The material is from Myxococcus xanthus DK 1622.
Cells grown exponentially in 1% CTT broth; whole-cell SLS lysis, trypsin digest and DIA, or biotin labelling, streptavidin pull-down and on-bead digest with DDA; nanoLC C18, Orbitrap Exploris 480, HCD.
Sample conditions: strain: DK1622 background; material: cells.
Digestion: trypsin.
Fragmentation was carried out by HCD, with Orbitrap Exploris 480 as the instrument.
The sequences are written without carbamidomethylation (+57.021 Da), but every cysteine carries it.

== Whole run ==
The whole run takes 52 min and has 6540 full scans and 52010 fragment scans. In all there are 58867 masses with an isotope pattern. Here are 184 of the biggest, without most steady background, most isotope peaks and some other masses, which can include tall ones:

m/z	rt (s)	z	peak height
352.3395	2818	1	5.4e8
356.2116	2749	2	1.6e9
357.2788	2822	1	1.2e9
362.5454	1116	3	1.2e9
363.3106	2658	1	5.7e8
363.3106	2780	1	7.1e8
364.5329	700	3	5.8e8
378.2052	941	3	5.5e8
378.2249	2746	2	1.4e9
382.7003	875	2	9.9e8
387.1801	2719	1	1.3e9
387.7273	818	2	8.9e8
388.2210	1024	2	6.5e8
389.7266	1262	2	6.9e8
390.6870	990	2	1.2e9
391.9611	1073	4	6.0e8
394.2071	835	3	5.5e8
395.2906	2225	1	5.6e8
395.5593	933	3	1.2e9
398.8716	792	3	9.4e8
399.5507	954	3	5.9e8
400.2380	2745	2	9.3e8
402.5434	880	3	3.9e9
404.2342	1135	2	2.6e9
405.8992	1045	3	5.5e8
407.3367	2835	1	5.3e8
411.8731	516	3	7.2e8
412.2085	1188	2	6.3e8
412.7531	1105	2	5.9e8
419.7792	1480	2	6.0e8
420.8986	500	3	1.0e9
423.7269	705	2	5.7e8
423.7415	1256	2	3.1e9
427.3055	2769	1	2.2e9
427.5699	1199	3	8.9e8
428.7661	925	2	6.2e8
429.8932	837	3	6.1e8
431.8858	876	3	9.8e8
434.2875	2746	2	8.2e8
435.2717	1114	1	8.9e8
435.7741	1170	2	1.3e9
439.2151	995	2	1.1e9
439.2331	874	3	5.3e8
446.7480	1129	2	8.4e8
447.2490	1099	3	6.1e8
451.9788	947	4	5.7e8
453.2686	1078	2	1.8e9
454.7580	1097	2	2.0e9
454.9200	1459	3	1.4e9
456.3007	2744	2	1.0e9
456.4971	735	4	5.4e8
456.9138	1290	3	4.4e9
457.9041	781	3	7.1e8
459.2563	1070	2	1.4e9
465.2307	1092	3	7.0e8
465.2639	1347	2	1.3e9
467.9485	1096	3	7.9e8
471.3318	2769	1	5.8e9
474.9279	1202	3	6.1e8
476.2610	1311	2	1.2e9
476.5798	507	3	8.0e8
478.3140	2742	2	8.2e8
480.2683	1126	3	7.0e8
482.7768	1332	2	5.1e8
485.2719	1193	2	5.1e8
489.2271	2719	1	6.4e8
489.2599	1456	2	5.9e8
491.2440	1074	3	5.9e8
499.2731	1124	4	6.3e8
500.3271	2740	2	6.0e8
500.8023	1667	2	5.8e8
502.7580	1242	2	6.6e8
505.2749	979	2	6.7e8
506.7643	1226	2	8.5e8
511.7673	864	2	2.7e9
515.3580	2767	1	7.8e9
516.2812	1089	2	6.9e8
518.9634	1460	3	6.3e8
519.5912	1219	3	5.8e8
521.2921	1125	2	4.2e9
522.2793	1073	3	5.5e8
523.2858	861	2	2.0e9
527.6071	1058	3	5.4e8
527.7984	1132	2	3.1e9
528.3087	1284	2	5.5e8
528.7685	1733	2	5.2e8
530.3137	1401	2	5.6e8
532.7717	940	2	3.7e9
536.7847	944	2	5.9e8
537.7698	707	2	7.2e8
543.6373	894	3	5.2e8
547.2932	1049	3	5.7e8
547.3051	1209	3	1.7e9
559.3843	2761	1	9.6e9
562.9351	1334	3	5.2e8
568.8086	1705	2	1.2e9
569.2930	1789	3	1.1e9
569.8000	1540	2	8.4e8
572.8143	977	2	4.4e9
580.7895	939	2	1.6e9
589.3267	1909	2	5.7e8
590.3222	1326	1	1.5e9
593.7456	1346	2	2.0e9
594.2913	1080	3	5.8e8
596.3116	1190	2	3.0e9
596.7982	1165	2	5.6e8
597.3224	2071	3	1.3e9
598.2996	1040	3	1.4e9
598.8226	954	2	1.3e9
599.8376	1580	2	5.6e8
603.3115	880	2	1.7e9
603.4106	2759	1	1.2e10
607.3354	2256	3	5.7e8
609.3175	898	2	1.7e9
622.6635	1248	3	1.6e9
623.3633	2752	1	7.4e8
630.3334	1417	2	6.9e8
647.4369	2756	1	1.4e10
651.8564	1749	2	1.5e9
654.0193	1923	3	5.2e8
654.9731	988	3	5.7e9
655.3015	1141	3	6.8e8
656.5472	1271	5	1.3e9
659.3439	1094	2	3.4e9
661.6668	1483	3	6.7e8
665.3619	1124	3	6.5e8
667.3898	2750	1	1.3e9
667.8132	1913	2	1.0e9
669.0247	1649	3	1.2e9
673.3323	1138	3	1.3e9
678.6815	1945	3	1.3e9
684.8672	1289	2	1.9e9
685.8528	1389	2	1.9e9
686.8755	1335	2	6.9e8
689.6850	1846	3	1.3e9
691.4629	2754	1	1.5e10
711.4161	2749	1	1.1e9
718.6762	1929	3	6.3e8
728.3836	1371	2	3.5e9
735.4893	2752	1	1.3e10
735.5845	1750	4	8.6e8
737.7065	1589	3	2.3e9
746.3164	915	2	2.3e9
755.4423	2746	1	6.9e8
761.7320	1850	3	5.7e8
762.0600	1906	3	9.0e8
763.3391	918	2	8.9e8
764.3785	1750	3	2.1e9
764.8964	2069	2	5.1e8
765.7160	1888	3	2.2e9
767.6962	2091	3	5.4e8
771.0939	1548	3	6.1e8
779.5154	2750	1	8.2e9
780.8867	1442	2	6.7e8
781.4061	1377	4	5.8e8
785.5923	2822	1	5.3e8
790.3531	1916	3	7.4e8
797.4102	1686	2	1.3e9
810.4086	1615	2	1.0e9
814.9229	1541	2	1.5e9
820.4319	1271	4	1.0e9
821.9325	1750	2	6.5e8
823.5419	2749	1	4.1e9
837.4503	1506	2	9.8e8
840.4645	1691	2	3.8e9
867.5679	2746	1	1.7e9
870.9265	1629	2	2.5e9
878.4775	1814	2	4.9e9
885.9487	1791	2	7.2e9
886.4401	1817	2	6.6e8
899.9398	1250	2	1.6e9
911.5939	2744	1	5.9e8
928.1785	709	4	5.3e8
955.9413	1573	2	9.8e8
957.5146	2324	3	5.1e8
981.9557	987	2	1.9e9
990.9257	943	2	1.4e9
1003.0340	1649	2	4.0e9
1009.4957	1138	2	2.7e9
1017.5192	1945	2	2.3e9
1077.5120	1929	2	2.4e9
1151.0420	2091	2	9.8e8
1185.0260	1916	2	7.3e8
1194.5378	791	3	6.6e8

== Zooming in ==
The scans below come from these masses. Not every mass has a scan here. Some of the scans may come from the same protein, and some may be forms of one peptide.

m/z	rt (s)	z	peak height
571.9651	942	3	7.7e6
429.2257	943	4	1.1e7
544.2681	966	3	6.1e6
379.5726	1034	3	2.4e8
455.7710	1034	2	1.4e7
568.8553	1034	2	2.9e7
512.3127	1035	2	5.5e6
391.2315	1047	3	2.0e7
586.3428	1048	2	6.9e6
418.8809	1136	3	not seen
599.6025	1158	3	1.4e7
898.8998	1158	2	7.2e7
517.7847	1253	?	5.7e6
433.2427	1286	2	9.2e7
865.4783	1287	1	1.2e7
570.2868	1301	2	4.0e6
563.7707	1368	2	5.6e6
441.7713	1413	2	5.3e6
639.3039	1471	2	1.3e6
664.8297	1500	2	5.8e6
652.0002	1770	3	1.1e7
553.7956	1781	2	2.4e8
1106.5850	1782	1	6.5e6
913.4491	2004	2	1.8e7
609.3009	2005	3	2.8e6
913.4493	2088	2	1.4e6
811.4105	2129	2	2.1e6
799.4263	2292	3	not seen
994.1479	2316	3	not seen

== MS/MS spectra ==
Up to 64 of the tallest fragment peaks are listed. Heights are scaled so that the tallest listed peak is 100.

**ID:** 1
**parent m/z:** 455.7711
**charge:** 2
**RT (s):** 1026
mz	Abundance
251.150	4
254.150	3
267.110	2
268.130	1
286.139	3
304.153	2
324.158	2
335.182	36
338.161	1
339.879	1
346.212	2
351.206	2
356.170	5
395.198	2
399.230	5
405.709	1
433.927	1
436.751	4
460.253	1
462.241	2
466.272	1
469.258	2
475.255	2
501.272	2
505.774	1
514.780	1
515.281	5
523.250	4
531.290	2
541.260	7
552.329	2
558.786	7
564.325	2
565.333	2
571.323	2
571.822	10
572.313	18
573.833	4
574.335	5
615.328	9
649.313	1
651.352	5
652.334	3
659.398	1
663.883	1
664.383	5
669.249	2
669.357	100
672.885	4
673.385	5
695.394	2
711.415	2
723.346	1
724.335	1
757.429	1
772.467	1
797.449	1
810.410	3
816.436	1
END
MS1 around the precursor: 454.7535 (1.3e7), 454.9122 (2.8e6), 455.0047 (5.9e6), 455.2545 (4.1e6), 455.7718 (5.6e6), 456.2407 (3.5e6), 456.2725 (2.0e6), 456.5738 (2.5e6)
Best match: IKPPEAQK [99%]
Source protein: FHA domain/TonB domain protein (MXAN_4867, Q1D2U8)
Matched peaks: y3 +AQK 346.21, y4 +E 475.26, y5 +P 572.31, y6 +P 669.36, y6++ 335.18, y7 +K 797.45, y7++ 399.23, b5 565.33, y6-H2O 651.35, y6-NH3 652.33, internal PPE 324.16, internal PPEAQ 523.25

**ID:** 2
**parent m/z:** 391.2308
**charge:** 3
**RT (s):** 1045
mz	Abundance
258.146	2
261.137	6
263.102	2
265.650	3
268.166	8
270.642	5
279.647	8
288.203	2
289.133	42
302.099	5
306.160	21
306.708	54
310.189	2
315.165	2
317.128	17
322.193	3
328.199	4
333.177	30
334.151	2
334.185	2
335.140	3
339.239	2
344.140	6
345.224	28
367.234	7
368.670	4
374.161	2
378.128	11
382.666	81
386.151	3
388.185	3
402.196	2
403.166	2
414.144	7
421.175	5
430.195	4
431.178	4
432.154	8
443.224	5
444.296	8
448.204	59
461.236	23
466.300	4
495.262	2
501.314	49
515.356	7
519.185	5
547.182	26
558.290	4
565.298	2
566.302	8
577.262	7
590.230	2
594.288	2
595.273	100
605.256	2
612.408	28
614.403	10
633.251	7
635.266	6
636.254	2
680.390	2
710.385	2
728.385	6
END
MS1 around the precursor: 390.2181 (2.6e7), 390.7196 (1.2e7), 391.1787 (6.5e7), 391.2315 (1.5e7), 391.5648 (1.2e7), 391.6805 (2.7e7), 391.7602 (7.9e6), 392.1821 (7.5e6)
Best match: TKSSGPLGVGLR [99%]
Source protein: FHA domain/TonB domain protein (MXAN_4867, Q1D2U8)
Matched peaks: y2 +LR 288.20, y3 +G 345.22, y4 +V 444.30, y5 +G 501.31, y6 +L 614.40, b5 461.24, b6 +P 558.29, b6++ 279.65, b8 +LG 728.39, y3-NH3 328.20, b5-H2O 443.22, b6-H2O++ 270.64, b8-H2O 710.39

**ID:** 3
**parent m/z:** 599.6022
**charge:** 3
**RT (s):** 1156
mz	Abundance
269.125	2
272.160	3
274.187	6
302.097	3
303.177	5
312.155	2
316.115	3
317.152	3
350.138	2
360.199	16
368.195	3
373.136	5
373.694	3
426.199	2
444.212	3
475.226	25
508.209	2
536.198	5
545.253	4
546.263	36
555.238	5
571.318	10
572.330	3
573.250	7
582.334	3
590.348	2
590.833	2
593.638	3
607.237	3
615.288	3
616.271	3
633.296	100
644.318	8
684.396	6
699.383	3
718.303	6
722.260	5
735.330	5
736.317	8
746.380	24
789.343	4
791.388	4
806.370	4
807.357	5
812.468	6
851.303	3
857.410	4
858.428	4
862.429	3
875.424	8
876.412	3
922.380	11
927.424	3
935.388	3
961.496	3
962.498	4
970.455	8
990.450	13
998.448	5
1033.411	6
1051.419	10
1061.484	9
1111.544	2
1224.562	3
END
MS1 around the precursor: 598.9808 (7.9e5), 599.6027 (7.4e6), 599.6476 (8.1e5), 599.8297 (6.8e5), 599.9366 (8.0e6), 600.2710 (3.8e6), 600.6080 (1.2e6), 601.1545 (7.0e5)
Best match: TVAGDEYADELSADNAR [99%]
Source protein: FHA domain/TonB domain protein (MXAN_4867, Q1D2U8)
Matched peaks: y3 +NAR 360.20, y4 +D 475.23, y5 +A 546.26, y6 +S 633.30, y6++ 317.15, y7 +L 746.38, y7++ 373.69, y8 +E 875.42, y9 +D 990.45, y10 +A 1061.48, y11 +Y 1224.56, b3 +TVA 272.16, b5 +GD 444.21, b6 +E 573.25, b7 +Y 736.32, b8 +A 807.36, b9 +D 922.38, b10 +E 1051.42, y6-H2O 615.29, y6-NH3 616.27, y8-H2O 857.41, b5-H2O 426.20, b6-H2O 555.24, b7-H2O 718.30, b8-H2O 789.34, b10-H2O 1033.41, internal GDE 302.10, internal ADE 316.12, internal YAD 350.14, internal AGDE 373.14

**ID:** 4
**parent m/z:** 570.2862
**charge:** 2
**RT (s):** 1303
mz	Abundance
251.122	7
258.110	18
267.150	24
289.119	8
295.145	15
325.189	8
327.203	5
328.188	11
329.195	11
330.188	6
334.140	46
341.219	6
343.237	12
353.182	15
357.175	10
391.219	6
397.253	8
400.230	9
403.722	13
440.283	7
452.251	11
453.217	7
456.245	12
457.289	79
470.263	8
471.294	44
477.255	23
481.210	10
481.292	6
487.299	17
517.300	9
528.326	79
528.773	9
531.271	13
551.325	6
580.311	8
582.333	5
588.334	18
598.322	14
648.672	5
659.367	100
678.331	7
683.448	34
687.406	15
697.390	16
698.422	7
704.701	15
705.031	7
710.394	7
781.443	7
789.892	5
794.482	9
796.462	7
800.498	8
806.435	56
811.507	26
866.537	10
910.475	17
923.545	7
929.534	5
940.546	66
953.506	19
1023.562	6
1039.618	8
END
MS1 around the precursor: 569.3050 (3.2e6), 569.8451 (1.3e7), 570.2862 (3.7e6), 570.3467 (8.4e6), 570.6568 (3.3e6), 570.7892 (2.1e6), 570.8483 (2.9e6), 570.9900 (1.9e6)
Best match: GEFFMAPGRK [99%]
Source protein: FHA domain/TonB domain protein (MXAN_4867, Q1D2U8)
Matched peaks: y4 457.29, y5 +A 528.33, y6 +M 659.37, y6++ 330.19, y7 +F 806.44, y7++ 403.72, y8 +F 953.51, y8++ 477.26, b3 +GEF 334.14, b4 +F 481.21, a4 453.22

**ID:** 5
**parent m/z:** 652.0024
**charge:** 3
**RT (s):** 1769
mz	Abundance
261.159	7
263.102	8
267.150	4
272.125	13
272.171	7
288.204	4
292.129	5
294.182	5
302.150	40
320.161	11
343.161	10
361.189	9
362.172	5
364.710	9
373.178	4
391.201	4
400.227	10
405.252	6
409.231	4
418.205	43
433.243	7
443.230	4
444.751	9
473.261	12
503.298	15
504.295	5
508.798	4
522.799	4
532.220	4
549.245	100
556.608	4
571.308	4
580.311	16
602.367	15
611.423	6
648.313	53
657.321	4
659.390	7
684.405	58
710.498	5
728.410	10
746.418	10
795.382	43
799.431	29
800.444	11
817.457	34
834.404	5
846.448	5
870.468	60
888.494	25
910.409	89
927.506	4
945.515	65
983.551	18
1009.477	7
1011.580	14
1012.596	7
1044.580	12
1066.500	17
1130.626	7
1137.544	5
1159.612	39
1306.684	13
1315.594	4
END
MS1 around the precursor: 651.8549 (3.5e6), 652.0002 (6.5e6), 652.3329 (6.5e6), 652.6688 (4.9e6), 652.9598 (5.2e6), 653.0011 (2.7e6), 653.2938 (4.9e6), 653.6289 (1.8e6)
Best match: KGAFVVGSAAGVDFVMGDAR [99%]
Source protein: FHA domain/TonB domain protein (MXAN_4867, Q1D2U8)
Matched peaks: y4 418.21, y5 +M 549.25, y6 +V 648.31, y7 +F 795.38, y8 +D 910.41, y9 +V 1009.48, y10 +G 1066.50, y11 +A 1137.54, b5 503.30, b6 +V 602.37, b7 +G 659.39, b8 +S 746.42, b9 +A 817.46, b9++ 409.23, b10 +A 888.49, b10++ 444.75, b11 +G 945.52, b11++ 473.26, b12 +V 1044.58, b12++ 522.80, b13 +D 1159.61, b13++ 580.31, b14 +F 1306.68, y5-NH3 532.22, b8-H2O 728.41, b8-H2O++ 364.71, b9-H2O++ 400.23, b11-H2O 927.51, b13-H2O++ 571.31, internal DF 263.10, internal GVD 272.13, internal AGVD 343.16, internal VDF 362.17
Another precursor seems to contribute: ATFIADPEGIIR (2+, m/z 651.86): y2 288.20, b3 320.16, b4 433.24, y6 684.41, y7 799.43, y8 870.47, y9 983.55, y10 1130.63

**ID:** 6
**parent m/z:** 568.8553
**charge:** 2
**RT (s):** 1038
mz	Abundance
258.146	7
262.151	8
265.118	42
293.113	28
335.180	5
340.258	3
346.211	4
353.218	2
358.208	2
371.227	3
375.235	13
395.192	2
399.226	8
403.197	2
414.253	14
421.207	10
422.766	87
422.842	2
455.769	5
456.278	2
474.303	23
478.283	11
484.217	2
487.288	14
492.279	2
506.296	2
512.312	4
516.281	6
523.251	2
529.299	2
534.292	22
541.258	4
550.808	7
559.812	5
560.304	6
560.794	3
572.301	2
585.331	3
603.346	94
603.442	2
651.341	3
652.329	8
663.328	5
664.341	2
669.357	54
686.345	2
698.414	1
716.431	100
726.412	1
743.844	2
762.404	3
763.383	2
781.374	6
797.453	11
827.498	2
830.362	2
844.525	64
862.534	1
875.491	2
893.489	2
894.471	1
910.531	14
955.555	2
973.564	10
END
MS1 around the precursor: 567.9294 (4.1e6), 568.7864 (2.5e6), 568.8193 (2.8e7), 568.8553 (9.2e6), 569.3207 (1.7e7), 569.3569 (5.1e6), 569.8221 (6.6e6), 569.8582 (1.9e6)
Against scan 1, the neutral mass is about 226.17 Da heavier. The two peak together, so the shorter may have broken off the longer in the ion source. Recurring here: scan 1's y3, y5, y6, y6++, y7 and y7++.
Best match: LIIKPPEAQK [99%]
Source protein: FHA domain/TonB domain protein (MXAN_4867, Q1D2U8)
Matched peaks: y3 +AQK 346.21, y5 +PE 572.30, y6 +P 669.36, y6++ 335.18, y7 +K 797.45, y7++ 399.23, y8 +I 910.53, y8++ 455.77, y9++ +I 512.31, b3 +LII 340.26, b8 862.53, y2-NH3 258.15, y6-H2O 651.34, y6-NH3 652.33, b8-H2O 844.53, b8-H2O++ 422.77, b9-NH3 973.56, b9-NH3++ 487.29, internal PPEA 395.19, internal PPEAQ 523.25
Another precursor seems to contribute: YEKIEVLSR (2+, m/z 568.82): y2 262.15, b2 293.11, y3 375.24, b3 421.21, y4 474.30, b4 534.29, y5 603.35, b5 663.33, y6 716.43, b6 762.40

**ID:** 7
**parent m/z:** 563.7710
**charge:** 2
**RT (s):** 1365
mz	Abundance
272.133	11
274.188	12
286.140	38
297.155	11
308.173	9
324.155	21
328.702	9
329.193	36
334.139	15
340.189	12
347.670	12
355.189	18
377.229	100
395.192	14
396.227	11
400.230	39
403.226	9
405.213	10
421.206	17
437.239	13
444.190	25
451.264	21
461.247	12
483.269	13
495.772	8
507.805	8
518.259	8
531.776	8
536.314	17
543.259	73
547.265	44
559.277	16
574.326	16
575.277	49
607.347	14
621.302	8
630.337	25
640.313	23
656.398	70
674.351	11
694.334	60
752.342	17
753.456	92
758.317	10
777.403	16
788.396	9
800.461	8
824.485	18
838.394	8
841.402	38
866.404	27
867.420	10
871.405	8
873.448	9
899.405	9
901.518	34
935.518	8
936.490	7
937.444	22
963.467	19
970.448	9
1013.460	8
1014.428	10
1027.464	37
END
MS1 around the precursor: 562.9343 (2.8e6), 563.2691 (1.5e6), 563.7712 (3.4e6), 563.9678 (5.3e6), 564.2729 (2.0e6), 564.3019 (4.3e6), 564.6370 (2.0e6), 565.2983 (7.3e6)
Best match: VGEFFM(ox)APGR [99%]
Source protein: FHA domain/TonB domain protein (MXAN_4867, Q1D2U8)
Matched peaks: y3 +PGR 329.19, y4 +A 400.23, y5 +M(ox) 547.27, y6 +F 694.33, y6++ 347.67, y7 +F 841.40, y7++ 421.21, y8 +E 970.45, y9 +G 1027.46, b3 +VGE 286.14, y5-CH4SO 483.27, y6-CH4SO 630.34, y7-CH4SO 777.40, y9-CH4SO 963.47, precursor-CH4SO++ 531.78, internal GEF 334.14
Another precursor seems to contribute: IGHPSEMFNVGDEVR (3+, m/z 562.93): y2 274.19, b3 308.17, y4 518.26, y5 575.28, b6 621.30, y6 674.35, b7 752.34, b8 899.41

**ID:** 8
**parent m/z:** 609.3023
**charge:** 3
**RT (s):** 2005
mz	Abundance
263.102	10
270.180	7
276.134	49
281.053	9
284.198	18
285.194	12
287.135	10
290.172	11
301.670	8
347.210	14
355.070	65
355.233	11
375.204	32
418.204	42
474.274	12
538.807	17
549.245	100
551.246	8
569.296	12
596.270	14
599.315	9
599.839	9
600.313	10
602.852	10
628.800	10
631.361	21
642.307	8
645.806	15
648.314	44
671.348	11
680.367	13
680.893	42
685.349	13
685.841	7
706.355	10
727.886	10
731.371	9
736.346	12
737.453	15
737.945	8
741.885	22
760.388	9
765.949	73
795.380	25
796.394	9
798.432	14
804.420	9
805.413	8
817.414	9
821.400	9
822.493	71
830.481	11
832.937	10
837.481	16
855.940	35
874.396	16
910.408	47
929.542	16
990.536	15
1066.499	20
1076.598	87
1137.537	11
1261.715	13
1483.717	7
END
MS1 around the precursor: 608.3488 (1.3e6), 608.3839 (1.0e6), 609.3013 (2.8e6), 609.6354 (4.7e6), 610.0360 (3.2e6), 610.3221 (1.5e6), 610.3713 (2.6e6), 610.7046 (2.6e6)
Compared with scan 5, the neutral mass is about 128.10 Da lighter. Recurring here: that scan's y4, y5, y6, y7, y8, y10 and y11. Moved by the same mass: scan 5's b5 to 375.20 (b4 here), b6 to 474.27 (b5 here), b11 to 817.41 (b10 here).
Best match: GAFVVGSAAGVDFVMGDAR [99%]
Source protein: FHA domain/TonB domain protein (MXAN_4867, Q1D2U8)
Matched peaks: y4 418.20, y5 +M 549.25, y6 +V 648.31, y7 +F 795.38, y8 +D 910.41, y10 +GV 1066.50, y11 +A 1137.54, b3 +GAF 276.13, b4 +V 375.20, b5 +V 474.27, b10 817.41, y12-NH3++ 596.27, b7-H2O 600.31, b8-H2O 671.35, a4 347.21, internal GSAA 287.14

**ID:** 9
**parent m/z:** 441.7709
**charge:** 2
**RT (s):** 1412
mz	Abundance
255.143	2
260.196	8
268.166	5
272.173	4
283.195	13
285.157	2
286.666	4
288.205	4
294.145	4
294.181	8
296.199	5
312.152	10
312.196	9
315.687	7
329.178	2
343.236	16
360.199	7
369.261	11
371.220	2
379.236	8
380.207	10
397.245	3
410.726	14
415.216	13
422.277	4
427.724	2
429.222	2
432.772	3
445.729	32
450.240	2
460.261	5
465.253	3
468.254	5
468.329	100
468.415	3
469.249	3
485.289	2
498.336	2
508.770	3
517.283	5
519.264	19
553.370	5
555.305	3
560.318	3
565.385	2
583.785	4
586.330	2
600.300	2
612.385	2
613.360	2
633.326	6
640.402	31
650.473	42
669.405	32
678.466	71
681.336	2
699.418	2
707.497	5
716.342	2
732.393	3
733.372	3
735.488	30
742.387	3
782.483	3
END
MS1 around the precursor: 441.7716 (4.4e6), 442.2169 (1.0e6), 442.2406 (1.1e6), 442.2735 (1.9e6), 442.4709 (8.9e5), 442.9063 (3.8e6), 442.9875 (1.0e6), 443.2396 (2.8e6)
Best match: RIVVPLGE [90%]
Source protein: FHA domain/TonB domain protein (MXAN_4867, Q1D2U8)
Matched peaks: y4 415.22, y6 +VV 613.36, b3 +RIV 369.26, b4 +V 468.33, b5 +P 565.39, b5++ 283.20, b6 +L 678.47, b7 +G 735.49, a6 650.47, a7 707.50, precursor-H2O++ 432.77, internal PLG 268.17, internal VVP 296.20

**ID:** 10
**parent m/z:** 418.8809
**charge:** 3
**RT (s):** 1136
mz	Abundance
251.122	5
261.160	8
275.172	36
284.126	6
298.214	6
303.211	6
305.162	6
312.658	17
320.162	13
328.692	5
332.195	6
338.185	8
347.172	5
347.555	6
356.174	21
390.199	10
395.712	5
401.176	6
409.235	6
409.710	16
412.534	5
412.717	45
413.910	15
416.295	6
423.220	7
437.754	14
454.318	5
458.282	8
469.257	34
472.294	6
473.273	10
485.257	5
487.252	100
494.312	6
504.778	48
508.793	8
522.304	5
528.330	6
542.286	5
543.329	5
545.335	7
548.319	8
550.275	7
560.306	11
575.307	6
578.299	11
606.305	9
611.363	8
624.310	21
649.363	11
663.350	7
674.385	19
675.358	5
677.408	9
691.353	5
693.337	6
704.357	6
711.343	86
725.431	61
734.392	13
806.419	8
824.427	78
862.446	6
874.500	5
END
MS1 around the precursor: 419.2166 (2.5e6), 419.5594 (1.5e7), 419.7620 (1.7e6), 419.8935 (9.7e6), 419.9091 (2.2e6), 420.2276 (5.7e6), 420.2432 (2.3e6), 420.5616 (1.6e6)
Compared with scan 7, the neutral mass is about 128.09 Da heavier. Moved by the same mass, divided by the ion's charge: that scan's y4 to 528.33 (y5 here), y5 to 675.36 (y6 here), y7++ to 485.26 (y8++ here).
Best match: VGEFFM(ox)APGRK [90%]
Source protein: FHA domain/TonB domain protein (MXAN_4867, Q1D2U8)
Matched peaks: y2 +RK 303.21, y5 +APG 528.33, y6 +M(ox) 675.36, y6++ 338.19, y8++ +FF 485.26, y6-CH4SO 611.36
Another precursor seems to contribute: TFAIISHPDAGK (3+, m/z 419.56): y3 275.17, b3 320.16, y4 390.20, y5 487.25, y6 624.31, y7 711.34, y8 824.43

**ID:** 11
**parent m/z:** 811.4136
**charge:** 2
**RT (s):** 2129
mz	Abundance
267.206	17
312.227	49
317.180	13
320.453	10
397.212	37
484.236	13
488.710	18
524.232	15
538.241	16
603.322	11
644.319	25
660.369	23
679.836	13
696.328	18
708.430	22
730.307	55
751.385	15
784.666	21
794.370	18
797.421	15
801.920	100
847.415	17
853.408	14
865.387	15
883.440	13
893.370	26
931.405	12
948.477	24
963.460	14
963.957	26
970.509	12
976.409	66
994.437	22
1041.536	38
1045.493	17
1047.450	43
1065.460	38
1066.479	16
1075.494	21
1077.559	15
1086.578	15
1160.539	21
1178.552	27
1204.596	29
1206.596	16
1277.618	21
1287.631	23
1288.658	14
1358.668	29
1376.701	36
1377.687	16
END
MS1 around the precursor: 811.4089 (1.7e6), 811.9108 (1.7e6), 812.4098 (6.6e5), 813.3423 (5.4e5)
Best match: IVVPLGESMDYTALN [99%]
Source protein: FHA domain/TonB domain protein (MXAN_4867, Q1D2U8)
Matched peaks: y3 +ALN 317.18, y6 +DYT 696.33, b3 +IVV 312.23, b7 708.43, b10 +SMD 1041.54, b11 +Y 1204.60, b13 +TA 1376.70, b12-H2O 1287.63, b13-H2O 1358.67, internal PLGE 397.21

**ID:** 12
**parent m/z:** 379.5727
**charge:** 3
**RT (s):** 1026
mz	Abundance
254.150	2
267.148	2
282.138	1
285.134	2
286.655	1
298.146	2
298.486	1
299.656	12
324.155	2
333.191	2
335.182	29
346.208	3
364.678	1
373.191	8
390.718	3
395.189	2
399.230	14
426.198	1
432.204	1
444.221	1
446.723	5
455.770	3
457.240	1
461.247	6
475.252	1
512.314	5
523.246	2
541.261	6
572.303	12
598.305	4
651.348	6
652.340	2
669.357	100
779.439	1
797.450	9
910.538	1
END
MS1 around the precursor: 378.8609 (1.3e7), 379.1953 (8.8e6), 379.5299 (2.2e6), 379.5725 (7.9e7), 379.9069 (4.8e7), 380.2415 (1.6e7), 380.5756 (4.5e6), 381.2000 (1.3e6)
Same neutral mass as scan 6, at another charge and at about the same time. Recurring here: that scan's y5, y6, y6++, y7, y7++, y8, y8++ and y9++.
Best match: LIIKPPEAQK [99%]
Source protein: FHA domain/TonB domain protein (MXAN_4867, Q1D2U8)
Matched peaks: y3 +AQK 346.21, y4 +E 475.25, y5 +P 572.30, y5++ 286.66, y6 +P 669.36, y6++ 335.18, y7 +K 797.45, y7++ 399.23, y8 +I 910.54, y8++ 455.77, y9++ +I 512.31, y4-H2O 457.24, y6-H2O 651.35, y7-H2O 779.44, y7-NH3++ 390.72, internal PPE 324.16, internal PPEA 395.19, internal PEAQ 426.20

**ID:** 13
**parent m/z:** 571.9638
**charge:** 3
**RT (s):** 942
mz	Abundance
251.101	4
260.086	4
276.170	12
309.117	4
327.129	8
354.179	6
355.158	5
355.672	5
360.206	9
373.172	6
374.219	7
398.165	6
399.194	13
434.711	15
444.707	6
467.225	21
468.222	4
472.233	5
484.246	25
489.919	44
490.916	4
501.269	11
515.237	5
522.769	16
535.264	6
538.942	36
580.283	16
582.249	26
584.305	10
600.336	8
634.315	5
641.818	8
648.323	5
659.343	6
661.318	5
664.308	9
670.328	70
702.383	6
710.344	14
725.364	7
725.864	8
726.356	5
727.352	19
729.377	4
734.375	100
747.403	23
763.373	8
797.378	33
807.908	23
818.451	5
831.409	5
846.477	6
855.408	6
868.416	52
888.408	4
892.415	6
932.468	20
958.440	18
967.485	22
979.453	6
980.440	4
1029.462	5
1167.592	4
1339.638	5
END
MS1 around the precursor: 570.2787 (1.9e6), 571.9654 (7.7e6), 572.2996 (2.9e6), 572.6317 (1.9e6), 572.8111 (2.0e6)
Best match: VFKGDSLVASKDYER [99%]
Source protein: FHA domain/TonB domain protein (MXAN_4867, Q1D2U8)
Matched peaks: y3 +YER 467.23, y4 +D 582.25, y5 +K 710.34, y5++ 355.67, y6 +S 797.38, y6++ 399.19, y7 +A 868.42, y7++ 434.71, y8 +V 967.49, y8++ 484.25, y10 +SL 1167.59, y10++ 584.31, y11++ +D 641.82, y12 +G 1339.64, y12++ 670.33, y13++ +K 734.38, y13+++ 489.92, y14++ +F 807.91, y14+++ 538.94, b6 634.32, b7 +L 747.40, b8 +V 846.48, y12-H2O++ 661.32, y13-H2O++ 725.36, y13-NH3++ 725.86, internal GDS 260.09, internal FK 276.17, internal GDSL 373.17

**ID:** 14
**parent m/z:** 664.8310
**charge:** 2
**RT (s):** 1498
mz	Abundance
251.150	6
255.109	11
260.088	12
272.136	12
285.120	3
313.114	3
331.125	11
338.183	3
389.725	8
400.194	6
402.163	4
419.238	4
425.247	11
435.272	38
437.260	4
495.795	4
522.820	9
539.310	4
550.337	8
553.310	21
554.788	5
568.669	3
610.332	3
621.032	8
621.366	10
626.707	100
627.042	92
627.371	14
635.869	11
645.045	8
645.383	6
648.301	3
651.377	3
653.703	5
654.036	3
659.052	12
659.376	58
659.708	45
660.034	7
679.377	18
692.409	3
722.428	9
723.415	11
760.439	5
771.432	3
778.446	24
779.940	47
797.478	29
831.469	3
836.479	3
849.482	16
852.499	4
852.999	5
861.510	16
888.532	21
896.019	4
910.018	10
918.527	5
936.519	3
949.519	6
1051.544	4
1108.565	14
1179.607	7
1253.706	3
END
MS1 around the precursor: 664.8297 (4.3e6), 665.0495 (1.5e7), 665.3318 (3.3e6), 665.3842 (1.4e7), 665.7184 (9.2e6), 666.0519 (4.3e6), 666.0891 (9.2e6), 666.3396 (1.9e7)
Best match: IHSVIEVASDGAM [99%]
Source protein: FHA domain/TonB domain protein (MXAN_4867, Q1D2U8)
Matched peaks: b2 +IH 251.15, b3 +S 338.18, b5 +VI 550.34, b6 +E 679.38, b7 +V 778.45, b7++ 389.73, b8 +A 849.48, b8++ 425.25, b9 +S 936.52, b10 +D 1051.54, b11 +G 1108.57, b11++ 554.79, b12 +A 1179.61, b4-H2O 419.24, b7-H2O 760.44, b8-H2O 831.47

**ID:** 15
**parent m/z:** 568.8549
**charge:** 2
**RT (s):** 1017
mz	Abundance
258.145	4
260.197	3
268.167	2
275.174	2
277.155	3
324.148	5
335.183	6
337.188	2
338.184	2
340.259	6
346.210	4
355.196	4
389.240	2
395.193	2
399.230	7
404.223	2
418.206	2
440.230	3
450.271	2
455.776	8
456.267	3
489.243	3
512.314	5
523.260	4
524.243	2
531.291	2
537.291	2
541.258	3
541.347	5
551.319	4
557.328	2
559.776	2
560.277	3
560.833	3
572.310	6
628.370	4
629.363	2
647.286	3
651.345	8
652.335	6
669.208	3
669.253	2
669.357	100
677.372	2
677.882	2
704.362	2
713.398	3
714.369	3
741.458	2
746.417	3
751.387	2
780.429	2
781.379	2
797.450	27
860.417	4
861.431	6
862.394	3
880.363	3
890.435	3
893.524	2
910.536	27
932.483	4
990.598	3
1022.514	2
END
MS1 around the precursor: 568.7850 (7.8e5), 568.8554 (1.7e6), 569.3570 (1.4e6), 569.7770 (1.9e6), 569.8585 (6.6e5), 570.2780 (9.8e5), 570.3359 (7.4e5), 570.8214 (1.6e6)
The same precursor as scan 6 and at about the same time. Shared peaks include that scan's y5, y6, y6++, y7, y7++, y8, y8++ and y9++.
Best match: LIIKPPEAQK [99%]
Source protein: FHA domain/TonB domain protein (MXAN_4867, Q1D2U8)
Matched peaks: y2 +QK 275.17, y3 +A 346.21, y5 +PE 572.31, y6 +P 669.36, y6++ 335.18, y7 +K 797.45, y7++ 399.23, y8 +I 910.54, y8++ 455.78, y9++ +I 512.31, b3 +LII 340.26, b9 990.60, y2-NH3 258.15, y6-H2O 651.35, y6-NH3 652.34, y7-NH3 780.43, internal PPEA 395.19

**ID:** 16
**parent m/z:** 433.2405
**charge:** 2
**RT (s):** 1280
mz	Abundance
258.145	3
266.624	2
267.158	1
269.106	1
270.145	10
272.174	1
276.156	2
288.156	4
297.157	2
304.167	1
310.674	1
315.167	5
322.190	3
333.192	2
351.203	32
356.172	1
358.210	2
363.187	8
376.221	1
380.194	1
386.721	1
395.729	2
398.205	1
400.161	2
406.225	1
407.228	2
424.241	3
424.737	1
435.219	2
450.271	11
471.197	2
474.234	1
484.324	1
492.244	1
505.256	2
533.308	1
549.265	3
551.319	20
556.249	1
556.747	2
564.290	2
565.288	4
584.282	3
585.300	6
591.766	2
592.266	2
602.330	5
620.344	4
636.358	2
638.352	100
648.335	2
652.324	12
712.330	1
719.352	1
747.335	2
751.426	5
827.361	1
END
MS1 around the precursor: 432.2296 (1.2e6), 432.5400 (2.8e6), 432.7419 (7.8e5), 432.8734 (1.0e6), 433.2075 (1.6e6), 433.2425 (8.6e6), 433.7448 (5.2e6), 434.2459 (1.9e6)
Best match: GGISTVFGK [99%]
Source protein: FHA domain/TonB domain protein (MXAN_4867, Q1D2U8)
Matched peaks: y3 +FGK 351.20, y4 +V 450.27, y5 +T 551.32, y6 +S 638.35, y7++ +I 376.22, b4 315.17, y3-H2O 333.19, y5-H2O 533.31, y5-H2O++ 267.16, y6-H2O 620.34, y6-H2O++ 310.67, y8-H2O++ 395.73, b4-H2O 297.16, b5-H2O 398.21, precursor-H2O++ 424.24, internal GIS 258.15, internal STV-H2O 270.15, internal STV 288.16, internal VFG 304.17
Another precursor seems to contribute: IAHFDYWSEK (3+, m/z 432.54): y2 276.16, b3 322.19, y3 363.19, y4 549.27, b5 584.28, y5 712.33, y6 827.36

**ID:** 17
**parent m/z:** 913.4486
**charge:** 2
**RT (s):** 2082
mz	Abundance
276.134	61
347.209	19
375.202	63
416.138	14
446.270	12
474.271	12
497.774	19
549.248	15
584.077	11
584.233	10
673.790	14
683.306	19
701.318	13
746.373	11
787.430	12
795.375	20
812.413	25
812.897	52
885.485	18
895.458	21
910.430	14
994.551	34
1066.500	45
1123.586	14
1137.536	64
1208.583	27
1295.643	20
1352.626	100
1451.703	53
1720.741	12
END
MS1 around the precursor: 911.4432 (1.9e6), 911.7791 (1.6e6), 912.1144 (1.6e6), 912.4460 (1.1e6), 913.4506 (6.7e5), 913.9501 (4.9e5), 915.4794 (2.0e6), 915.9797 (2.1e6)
The same neutral mass as scan 8, in a different charge state. The peaks in common include that scan's b3, b4, b5, y5, y7, y10 and y11.
Best match: GAFVVGSAAGVDFVMGDAR [90%]
Source protein: FHA domain/TonB domain protein (MXAN_4867, Q1D2U8)
Matched peaks: y5 549.25, y7 +FV 795.38, y10 +GVD 1066.50, y11 +A 1137.54, y12 +A 1208.58, y14 +GS 1352.63, y15 +V 1451.70, b3 +GAF 276.13, b4 +V 375.20, b5 +V 474.27, a4 347.21

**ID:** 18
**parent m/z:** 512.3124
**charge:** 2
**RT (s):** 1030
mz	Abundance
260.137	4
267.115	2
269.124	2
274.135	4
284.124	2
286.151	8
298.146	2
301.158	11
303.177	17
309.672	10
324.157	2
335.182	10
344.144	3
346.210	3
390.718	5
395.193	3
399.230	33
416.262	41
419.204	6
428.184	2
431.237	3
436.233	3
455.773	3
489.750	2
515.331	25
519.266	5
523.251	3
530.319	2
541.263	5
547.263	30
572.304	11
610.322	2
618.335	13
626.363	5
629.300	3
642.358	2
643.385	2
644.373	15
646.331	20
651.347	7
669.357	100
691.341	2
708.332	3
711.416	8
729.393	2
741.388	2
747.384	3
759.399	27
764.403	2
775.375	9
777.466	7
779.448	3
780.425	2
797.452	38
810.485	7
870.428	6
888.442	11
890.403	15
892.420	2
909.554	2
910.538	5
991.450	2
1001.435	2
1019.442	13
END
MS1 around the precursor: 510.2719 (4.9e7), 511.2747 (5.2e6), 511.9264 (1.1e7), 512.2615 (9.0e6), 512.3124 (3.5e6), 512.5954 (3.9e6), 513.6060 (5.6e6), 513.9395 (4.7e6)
Against scan 1, this peptide measures about 113.08 Da heavier. The two peak together, so the shorter may have broken off the longer in the ion source. Shared peaks include that scan's y3, y5, y6, y6++, y7 and y7++.
Best match: IIKPPEAQK [99%]
Source protein: FHA domain/TonB domain protein (MXAN_4867, Q1D2U8)
Matched peaks: y3 +AQK 346.21, y5 +PE 572.30, y6 +P 669.36, y6++ 335.18, y7 +K 797.45, y7++ 399.23, y8 +I 910.54, y8++ 455.77, y6-H2O 651.35, y7-H2O 779.45, y7-NH3 780.43, y7-NH3++ 390.72, internal PPE 324.16, internal PPEA 395.19, internal PPEAQ 523.25

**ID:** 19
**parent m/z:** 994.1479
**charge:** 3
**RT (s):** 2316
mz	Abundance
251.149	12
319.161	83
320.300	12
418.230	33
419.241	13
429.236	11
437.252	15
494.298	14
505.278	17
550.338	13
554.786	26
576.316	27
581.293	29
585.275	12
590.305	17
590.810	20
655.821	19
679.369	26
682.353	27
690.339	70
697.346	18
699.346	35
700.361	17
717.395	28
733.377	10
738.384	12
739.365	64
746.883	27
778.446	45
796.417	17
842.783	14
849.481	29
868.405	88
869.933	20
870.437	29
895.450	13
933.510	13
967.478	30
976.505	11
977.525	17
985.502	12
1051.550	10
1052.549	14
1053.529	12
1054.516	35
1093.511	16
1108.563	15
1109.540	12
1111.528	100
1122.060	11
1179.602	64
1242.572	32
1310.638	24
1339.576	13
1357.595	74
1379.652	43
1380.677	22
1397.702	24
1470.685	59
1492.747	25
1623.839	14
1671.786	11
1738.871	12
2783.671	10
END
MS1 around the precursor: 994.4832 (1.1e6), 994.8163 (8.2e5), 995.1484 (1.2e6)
Relative to scan 14, this peptide measures about 1651.77 Da heavier. Recurring here: that scan's b5, b6, b7, b8, b10, b11, b11++ and b12.
Best match: IHSVIEVASDGAMSIIDMGSVEGTYVN(deam)GK [95%]
Source protein: FHA domain/TonB domain protein (MXAN_4867, Q1D2U8)
Matched peaks: y3 +N(deam)GK 319.16, y4 +V 418.23, y5 +Y 581.29, y6 +T 682.35, y7 +G 739.37, y8 +E 868.41, y9 +V 967.48, y10 +S 1054.52, y11 +G 1111.53, y12 +M 1242.57, y13 +D 1357.60, y14 +I 1470.69, b2 +IH 251.15, b4 +SV 437.25, b5 +I 550.34, b6 +E 679.37, b7 +V 778.45, b8 +A 849.48, b10 +SD 1051.55, b11 +G 1108.56, b11++ 554.79, b12 +A 1179.60, b12++ 590.31, b13 +M 1310.64, b13++ 655.82, b14++ +S 699.35, b16 +II 1623.84, b17 +D 1738.87, b17++ 869.93, y11-H2O 1093.51, y13-H2O 1339.58, b4-H2O 419.24, b14-H2O 1379.65, b14-H2O++ 690.34, b15-H2O 1492.75, b15-H2O++ 746.88, internal SVIE 429.24, b12++ M+1 590.81, b17++ M+1 870.44

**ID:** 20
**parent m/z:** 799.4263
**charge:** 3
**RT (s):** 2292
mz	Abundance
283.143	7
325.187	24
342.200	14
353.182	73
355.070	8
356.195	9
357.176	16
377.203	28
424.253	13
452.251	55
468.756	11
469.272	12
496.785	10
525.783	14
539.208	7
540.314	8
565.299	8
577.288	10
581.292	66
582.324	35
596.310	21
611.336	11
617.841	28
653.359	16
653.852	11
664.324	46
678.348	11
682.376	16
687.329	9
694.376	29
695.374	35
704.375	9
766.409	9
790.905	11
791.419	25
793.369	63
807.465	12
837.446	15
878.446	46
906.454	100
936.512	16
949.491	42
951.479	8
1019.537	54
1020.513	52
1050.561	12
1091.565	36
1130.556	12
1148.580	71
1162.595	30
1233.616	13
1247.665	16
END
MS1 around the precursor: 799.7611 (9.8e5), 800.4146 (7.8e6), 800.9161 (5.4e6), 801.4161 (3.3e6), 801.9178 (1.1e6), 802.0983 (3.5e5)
Best match: LENPAAVAAVNLAAAAASSEVVTEK [99%]
Source protein: FHA domain/TonB domain protein (MXAN_4867, Q1D2U8)
Matched peaks: y3 +TEK 377.20, y6 +EVV 704.38, y7 +S 791.42, y8 +S 878.45, y9 +A 949.49, y10 +A 1020.51, y11 +A 1091.57, y12 +A 1162.60, y13 +A 1233.62, b3 +LEN 357.18, b6 +PAA 596.31, b7 +V 695.37, b8 +A 766.41, b9 +A 837.45, b10 +V 936.51, b11 +N 1050.56, b7-NH3 678.35, internal NPA 283.14, internal AAVN 356.20

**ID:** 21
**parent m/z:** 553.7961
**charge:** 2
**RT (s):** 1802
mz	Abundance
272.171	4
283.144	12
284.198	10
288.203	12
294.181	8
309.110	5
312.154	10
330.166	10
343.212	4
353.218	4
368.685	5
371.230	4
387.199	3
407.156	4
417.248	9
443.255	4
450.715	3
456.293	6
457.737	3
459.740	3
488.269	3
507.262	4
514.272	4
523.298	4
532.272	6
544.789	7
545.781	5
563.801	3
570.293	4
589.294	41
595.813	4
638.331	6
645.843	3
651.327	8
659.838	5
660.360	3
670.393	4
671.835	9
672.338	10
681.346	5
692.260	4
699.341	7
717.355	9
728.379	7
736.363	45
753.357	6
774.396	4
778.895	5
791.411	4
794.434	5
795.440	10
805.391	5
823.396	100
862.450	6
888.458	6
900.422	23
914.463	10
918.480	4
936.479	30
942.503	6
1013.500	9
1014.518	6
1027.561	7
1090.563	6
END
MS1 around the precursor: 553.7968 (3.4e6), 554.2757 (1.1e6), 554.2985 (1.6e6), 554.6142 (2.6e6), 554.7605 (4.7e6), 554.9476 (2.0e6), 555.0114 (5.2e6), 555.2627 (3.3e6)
Best match: GLLSFGDEIR [99%]
Source protein: FHA domain/TonB domain protein (MXAN_4867, Q1D2U8)
Matched peaks: y2 +IR 288.20, y3 +E 417.25, y4 +D 532.27, y5 +G 589.29, y6 +F 736.36, y6++ 368.69, y7 +S 823.40, y8 +L 936.48, b3 +GLL 284.20, b4 +S 371.23, y7-H2O 805.39, y8-H2O++ 459.74, b4-H2O 353.22, b7-H2O 672.34, b9-H2O 914.46, precursor-H2O++ 544.79, internal SFGD 407.16
Another precursor seems to contribute: DKSDDMYASIDLAMDKIER (4+, m/z 554.76): b6 692.26, y6 791.41, y7 862.45, y9 1090.56

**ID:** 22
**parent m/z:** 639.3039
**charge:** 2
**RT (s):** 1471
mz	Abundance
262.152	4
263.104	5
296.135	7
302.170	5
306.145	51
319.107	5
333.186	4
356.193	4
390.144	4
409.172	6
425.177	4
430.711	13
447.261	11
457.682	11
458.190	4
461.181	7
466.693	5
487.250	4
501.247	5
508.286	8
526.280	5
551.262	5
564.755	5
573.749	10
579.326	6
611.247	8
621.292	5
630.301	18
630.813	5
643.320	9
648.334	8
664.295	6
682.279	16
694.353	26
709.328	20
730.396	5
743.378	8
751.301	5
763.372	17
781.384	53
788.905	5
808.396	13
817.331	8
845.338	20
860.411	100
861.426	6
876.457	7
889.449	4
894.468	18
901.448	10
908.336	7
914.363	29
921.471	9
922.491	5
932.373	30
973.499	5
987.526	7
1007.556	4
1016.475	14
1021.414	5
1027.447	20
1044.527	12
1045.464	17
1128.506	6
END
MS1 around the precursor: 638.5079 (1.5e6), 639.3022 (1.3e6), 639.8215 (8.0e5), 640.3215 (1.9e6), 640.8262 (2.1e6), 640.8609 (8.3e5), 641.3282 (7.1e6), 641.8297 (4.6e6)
Best match: ASHEGEAYSLTL [99%]
Source protein: FHA domain/TonB domain protein (MXAN_4867, Q1D2U8)
Matched peaks: b3 +ASH 296.14, b4 +E 425.18, b6 +GE 611.25, b7 +A 682.28, b8 +Y 845.34, b9 +S 932.37, b9++ 466.69, b10 +L 1045.46, b11++ +T 573.75, y10-H2O++ 551.26, b9-H2O 914.36, b9-H2O++ 457.68, b10-H2O 1027.45, b11-H2O 1128.51, b11-H2O++ 564.76, precursor-H2O++ 630.30, internal SLT 302.17

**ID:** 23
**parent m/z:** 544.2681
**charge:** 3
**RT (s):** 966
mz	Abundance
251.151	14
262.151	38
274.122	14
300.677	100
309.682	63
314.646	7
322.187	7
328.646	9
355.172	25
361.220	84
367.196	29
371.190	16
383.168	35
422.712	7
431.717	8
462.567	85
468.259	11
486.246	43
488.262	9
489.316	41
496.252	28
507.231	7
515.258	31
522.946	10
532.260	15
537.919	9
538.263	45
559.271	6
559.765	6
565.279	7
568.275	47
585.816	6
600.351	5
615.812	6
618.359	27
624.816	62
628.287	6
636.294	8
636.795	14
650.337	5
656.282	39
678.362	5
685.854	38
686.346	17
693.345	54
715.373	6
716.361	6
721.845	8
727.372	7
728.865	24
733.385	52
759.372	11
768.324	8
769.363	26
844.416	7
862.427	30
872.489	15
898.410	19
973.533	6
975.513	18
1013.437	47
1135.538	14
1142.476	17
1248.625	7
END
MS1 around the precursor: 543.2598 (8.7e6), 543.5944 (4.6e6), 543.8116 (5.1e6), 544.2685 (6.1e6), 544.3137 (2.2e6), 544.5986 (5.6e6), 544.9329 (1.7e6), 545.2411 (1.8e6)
Best match: SSAHLCLEDEKVSR [99%]
Source protein: FHA domain/TonB domain protein (MXAN_4867, Q1D2U8)
Matched peaks: y2 +SR 262.15, y3 +V 361.22, y4 +K 489.32, y5 +E 618.36, y5++ 309.68, y6 +D 733.39, y6++ 367.20, y7 +E 862.43, y7++ 431.72, y8 +L 975.51, y8++ 488.26, y9 +C 1135.54, y9++ 568.28, y10 +L 1248.63, y10++ 624.82, y11++ +H 693.35, y11+++ 462.57, y12++ +A 728.87, y12+++ 486.25, y13+++ +S 515.26, b4 383.17, b5 +L 496.25, b6 +C 656.28, b6++ 328.65, b7 +L 769.36, b8 +E 898.41, b9 +D 1013.44, b10 +E 1142.48, y5-H2O 600.35, y5-H2O++ 300.68, y6-H2O 715.37, y6-NH3 716.36, y7-H2O 844.42, y7-H2O++ 422.71, y9-H2O++ 559.27, y9-NH3++ 559.77, y10-H2O++ 615.81, a4 355.17, a5 468.26, a6 628.29, precursor-H2O+++ 538.26, internal HL 251.15, internal LC 274.12, internal AHL 322.19

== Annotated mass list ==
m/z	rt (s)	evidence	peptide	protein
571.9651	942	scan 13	VFKGDSLVASKDYER	FHA domain/TonB domain protein (Q1D2U8)
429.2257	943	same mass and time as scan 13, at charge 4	VFKGDSLVASKDYER	FHA domain/TonB domain protein (Q1D2U8)
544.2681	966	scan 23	SSAHLCLEDEKVSR	FHA domain/TonB domain protein (Q1D2U8)
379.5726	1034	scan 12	LIIKPPEAQK	FHA domain/TonB domain protein (Q1D2U8)
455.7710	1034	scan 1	IKPPEAQK	FHA domain/TonB domain protein (Q1D2U8)
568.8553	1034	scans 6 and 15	LIIKPPEAQK	FHA domain/TonB domain protein (Q1D2U8)
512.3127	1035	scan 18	IIKPPEAQK	FHA domain/TonB domain protein (Q1D2U8)
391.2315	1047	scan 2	TKSSGPLGVGLR	FHA domain/TonB domain protein (Q1D2U8)
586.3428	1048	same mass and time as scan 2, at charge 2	TKSSGPLGVGLR	FHA domain/TonB domain protein (Q1D2U8)
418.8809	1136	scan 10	VGEFFM(ox)APGRK	FHA domain/TonB domain protein (Q1D2U8)
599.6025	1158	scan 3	TVAGDEYADELSADNAR	FHA domain/TonB domain protein (Q1D2U8)
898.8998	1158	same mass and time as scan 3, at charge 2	TVAGDEYADELSADNAR	FHA domain/TonB domain protein (Q1D2U8)
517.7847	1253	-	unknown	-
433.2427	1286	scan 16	GGISTVFGK	FHA domain/TonB domain protein (Q1D2U8)
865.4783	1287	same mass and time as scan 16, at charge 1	GGISTVFGK	FHA domain/TonB domain protein (Q1D2U8)
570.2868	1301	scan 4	GEFFMAPGRK	FHA domain/TonB domain protein (Q1D2U8)
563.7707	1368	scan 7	VGEFFM(ox)APGR	FHA domain/TonB domain protein (Q1D2U8)
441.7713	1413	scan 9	RIVVPLGE	FHA domain/TonB domain protein (Q1D2U8)
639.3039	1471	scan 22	ASHEGEAYSLTL	FHA domain/TonB domain protein (Q1D2U8)
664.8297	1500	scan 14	IHSVIEVASDGAM	FHA domain/TonB domain protein (Q1D2U8)
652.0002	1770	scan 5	KGAFVVGSAAGVDFVMGDAR	FHA domain/TonB domain protein (Q1D2U8)
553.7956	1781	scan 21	GLLSFGDEIR	FHA domain/TonB domain protein (Q1D2U8)
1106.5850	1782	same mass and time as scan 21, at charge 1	GLLSFGDEIR	FHA domain/TonB domain protein (Q1D2U8)
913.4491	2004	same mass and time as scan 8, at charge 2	GAFVVGSAAGVDFVMGDAR	FHA domain/TonB domain protein (Q1D2U8)
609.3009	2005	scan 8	GAFVVGSAAGVDFVMGDAR	FHA domain/TonB domain protein (Q1D2U8)
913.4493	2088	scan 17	GAFVVGSAAGVDFVMGDAR	FHA domain/TonB domain protein (Q1D2U8)
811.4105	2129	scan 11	IVVPLGESMDYTALN	FHA domain/TonB domain protein (Q1D2U8)
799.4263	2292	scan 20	LENPAAVAAVNLAAAAASSEVVTEK	FHA domain/TonB domain protein (Q1D2U8)
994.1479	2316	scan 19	IHSVIEVASDGAMSIIDMGSVEGTYVN(deam)GK	FHA domain/TonB domain protein (Q1D2U8)

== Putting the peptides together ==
- Scans 1, 2, 3, 4, 5, 6, 7, 8, 9, 10, 11, 12, 13, 14, 15, 16, 17, 18, 19, 20, 21, 22 and 23: 20 peptides of FHA domain/TonB domain protein (MXAN_4867, Q1D2U8). These scans cover residues 9-23, 32-74, 79-88, 96-120, 186-197, 205-234, 280-291, 316-331, 351-367, 371-380 and 447-455 of its 640 residues.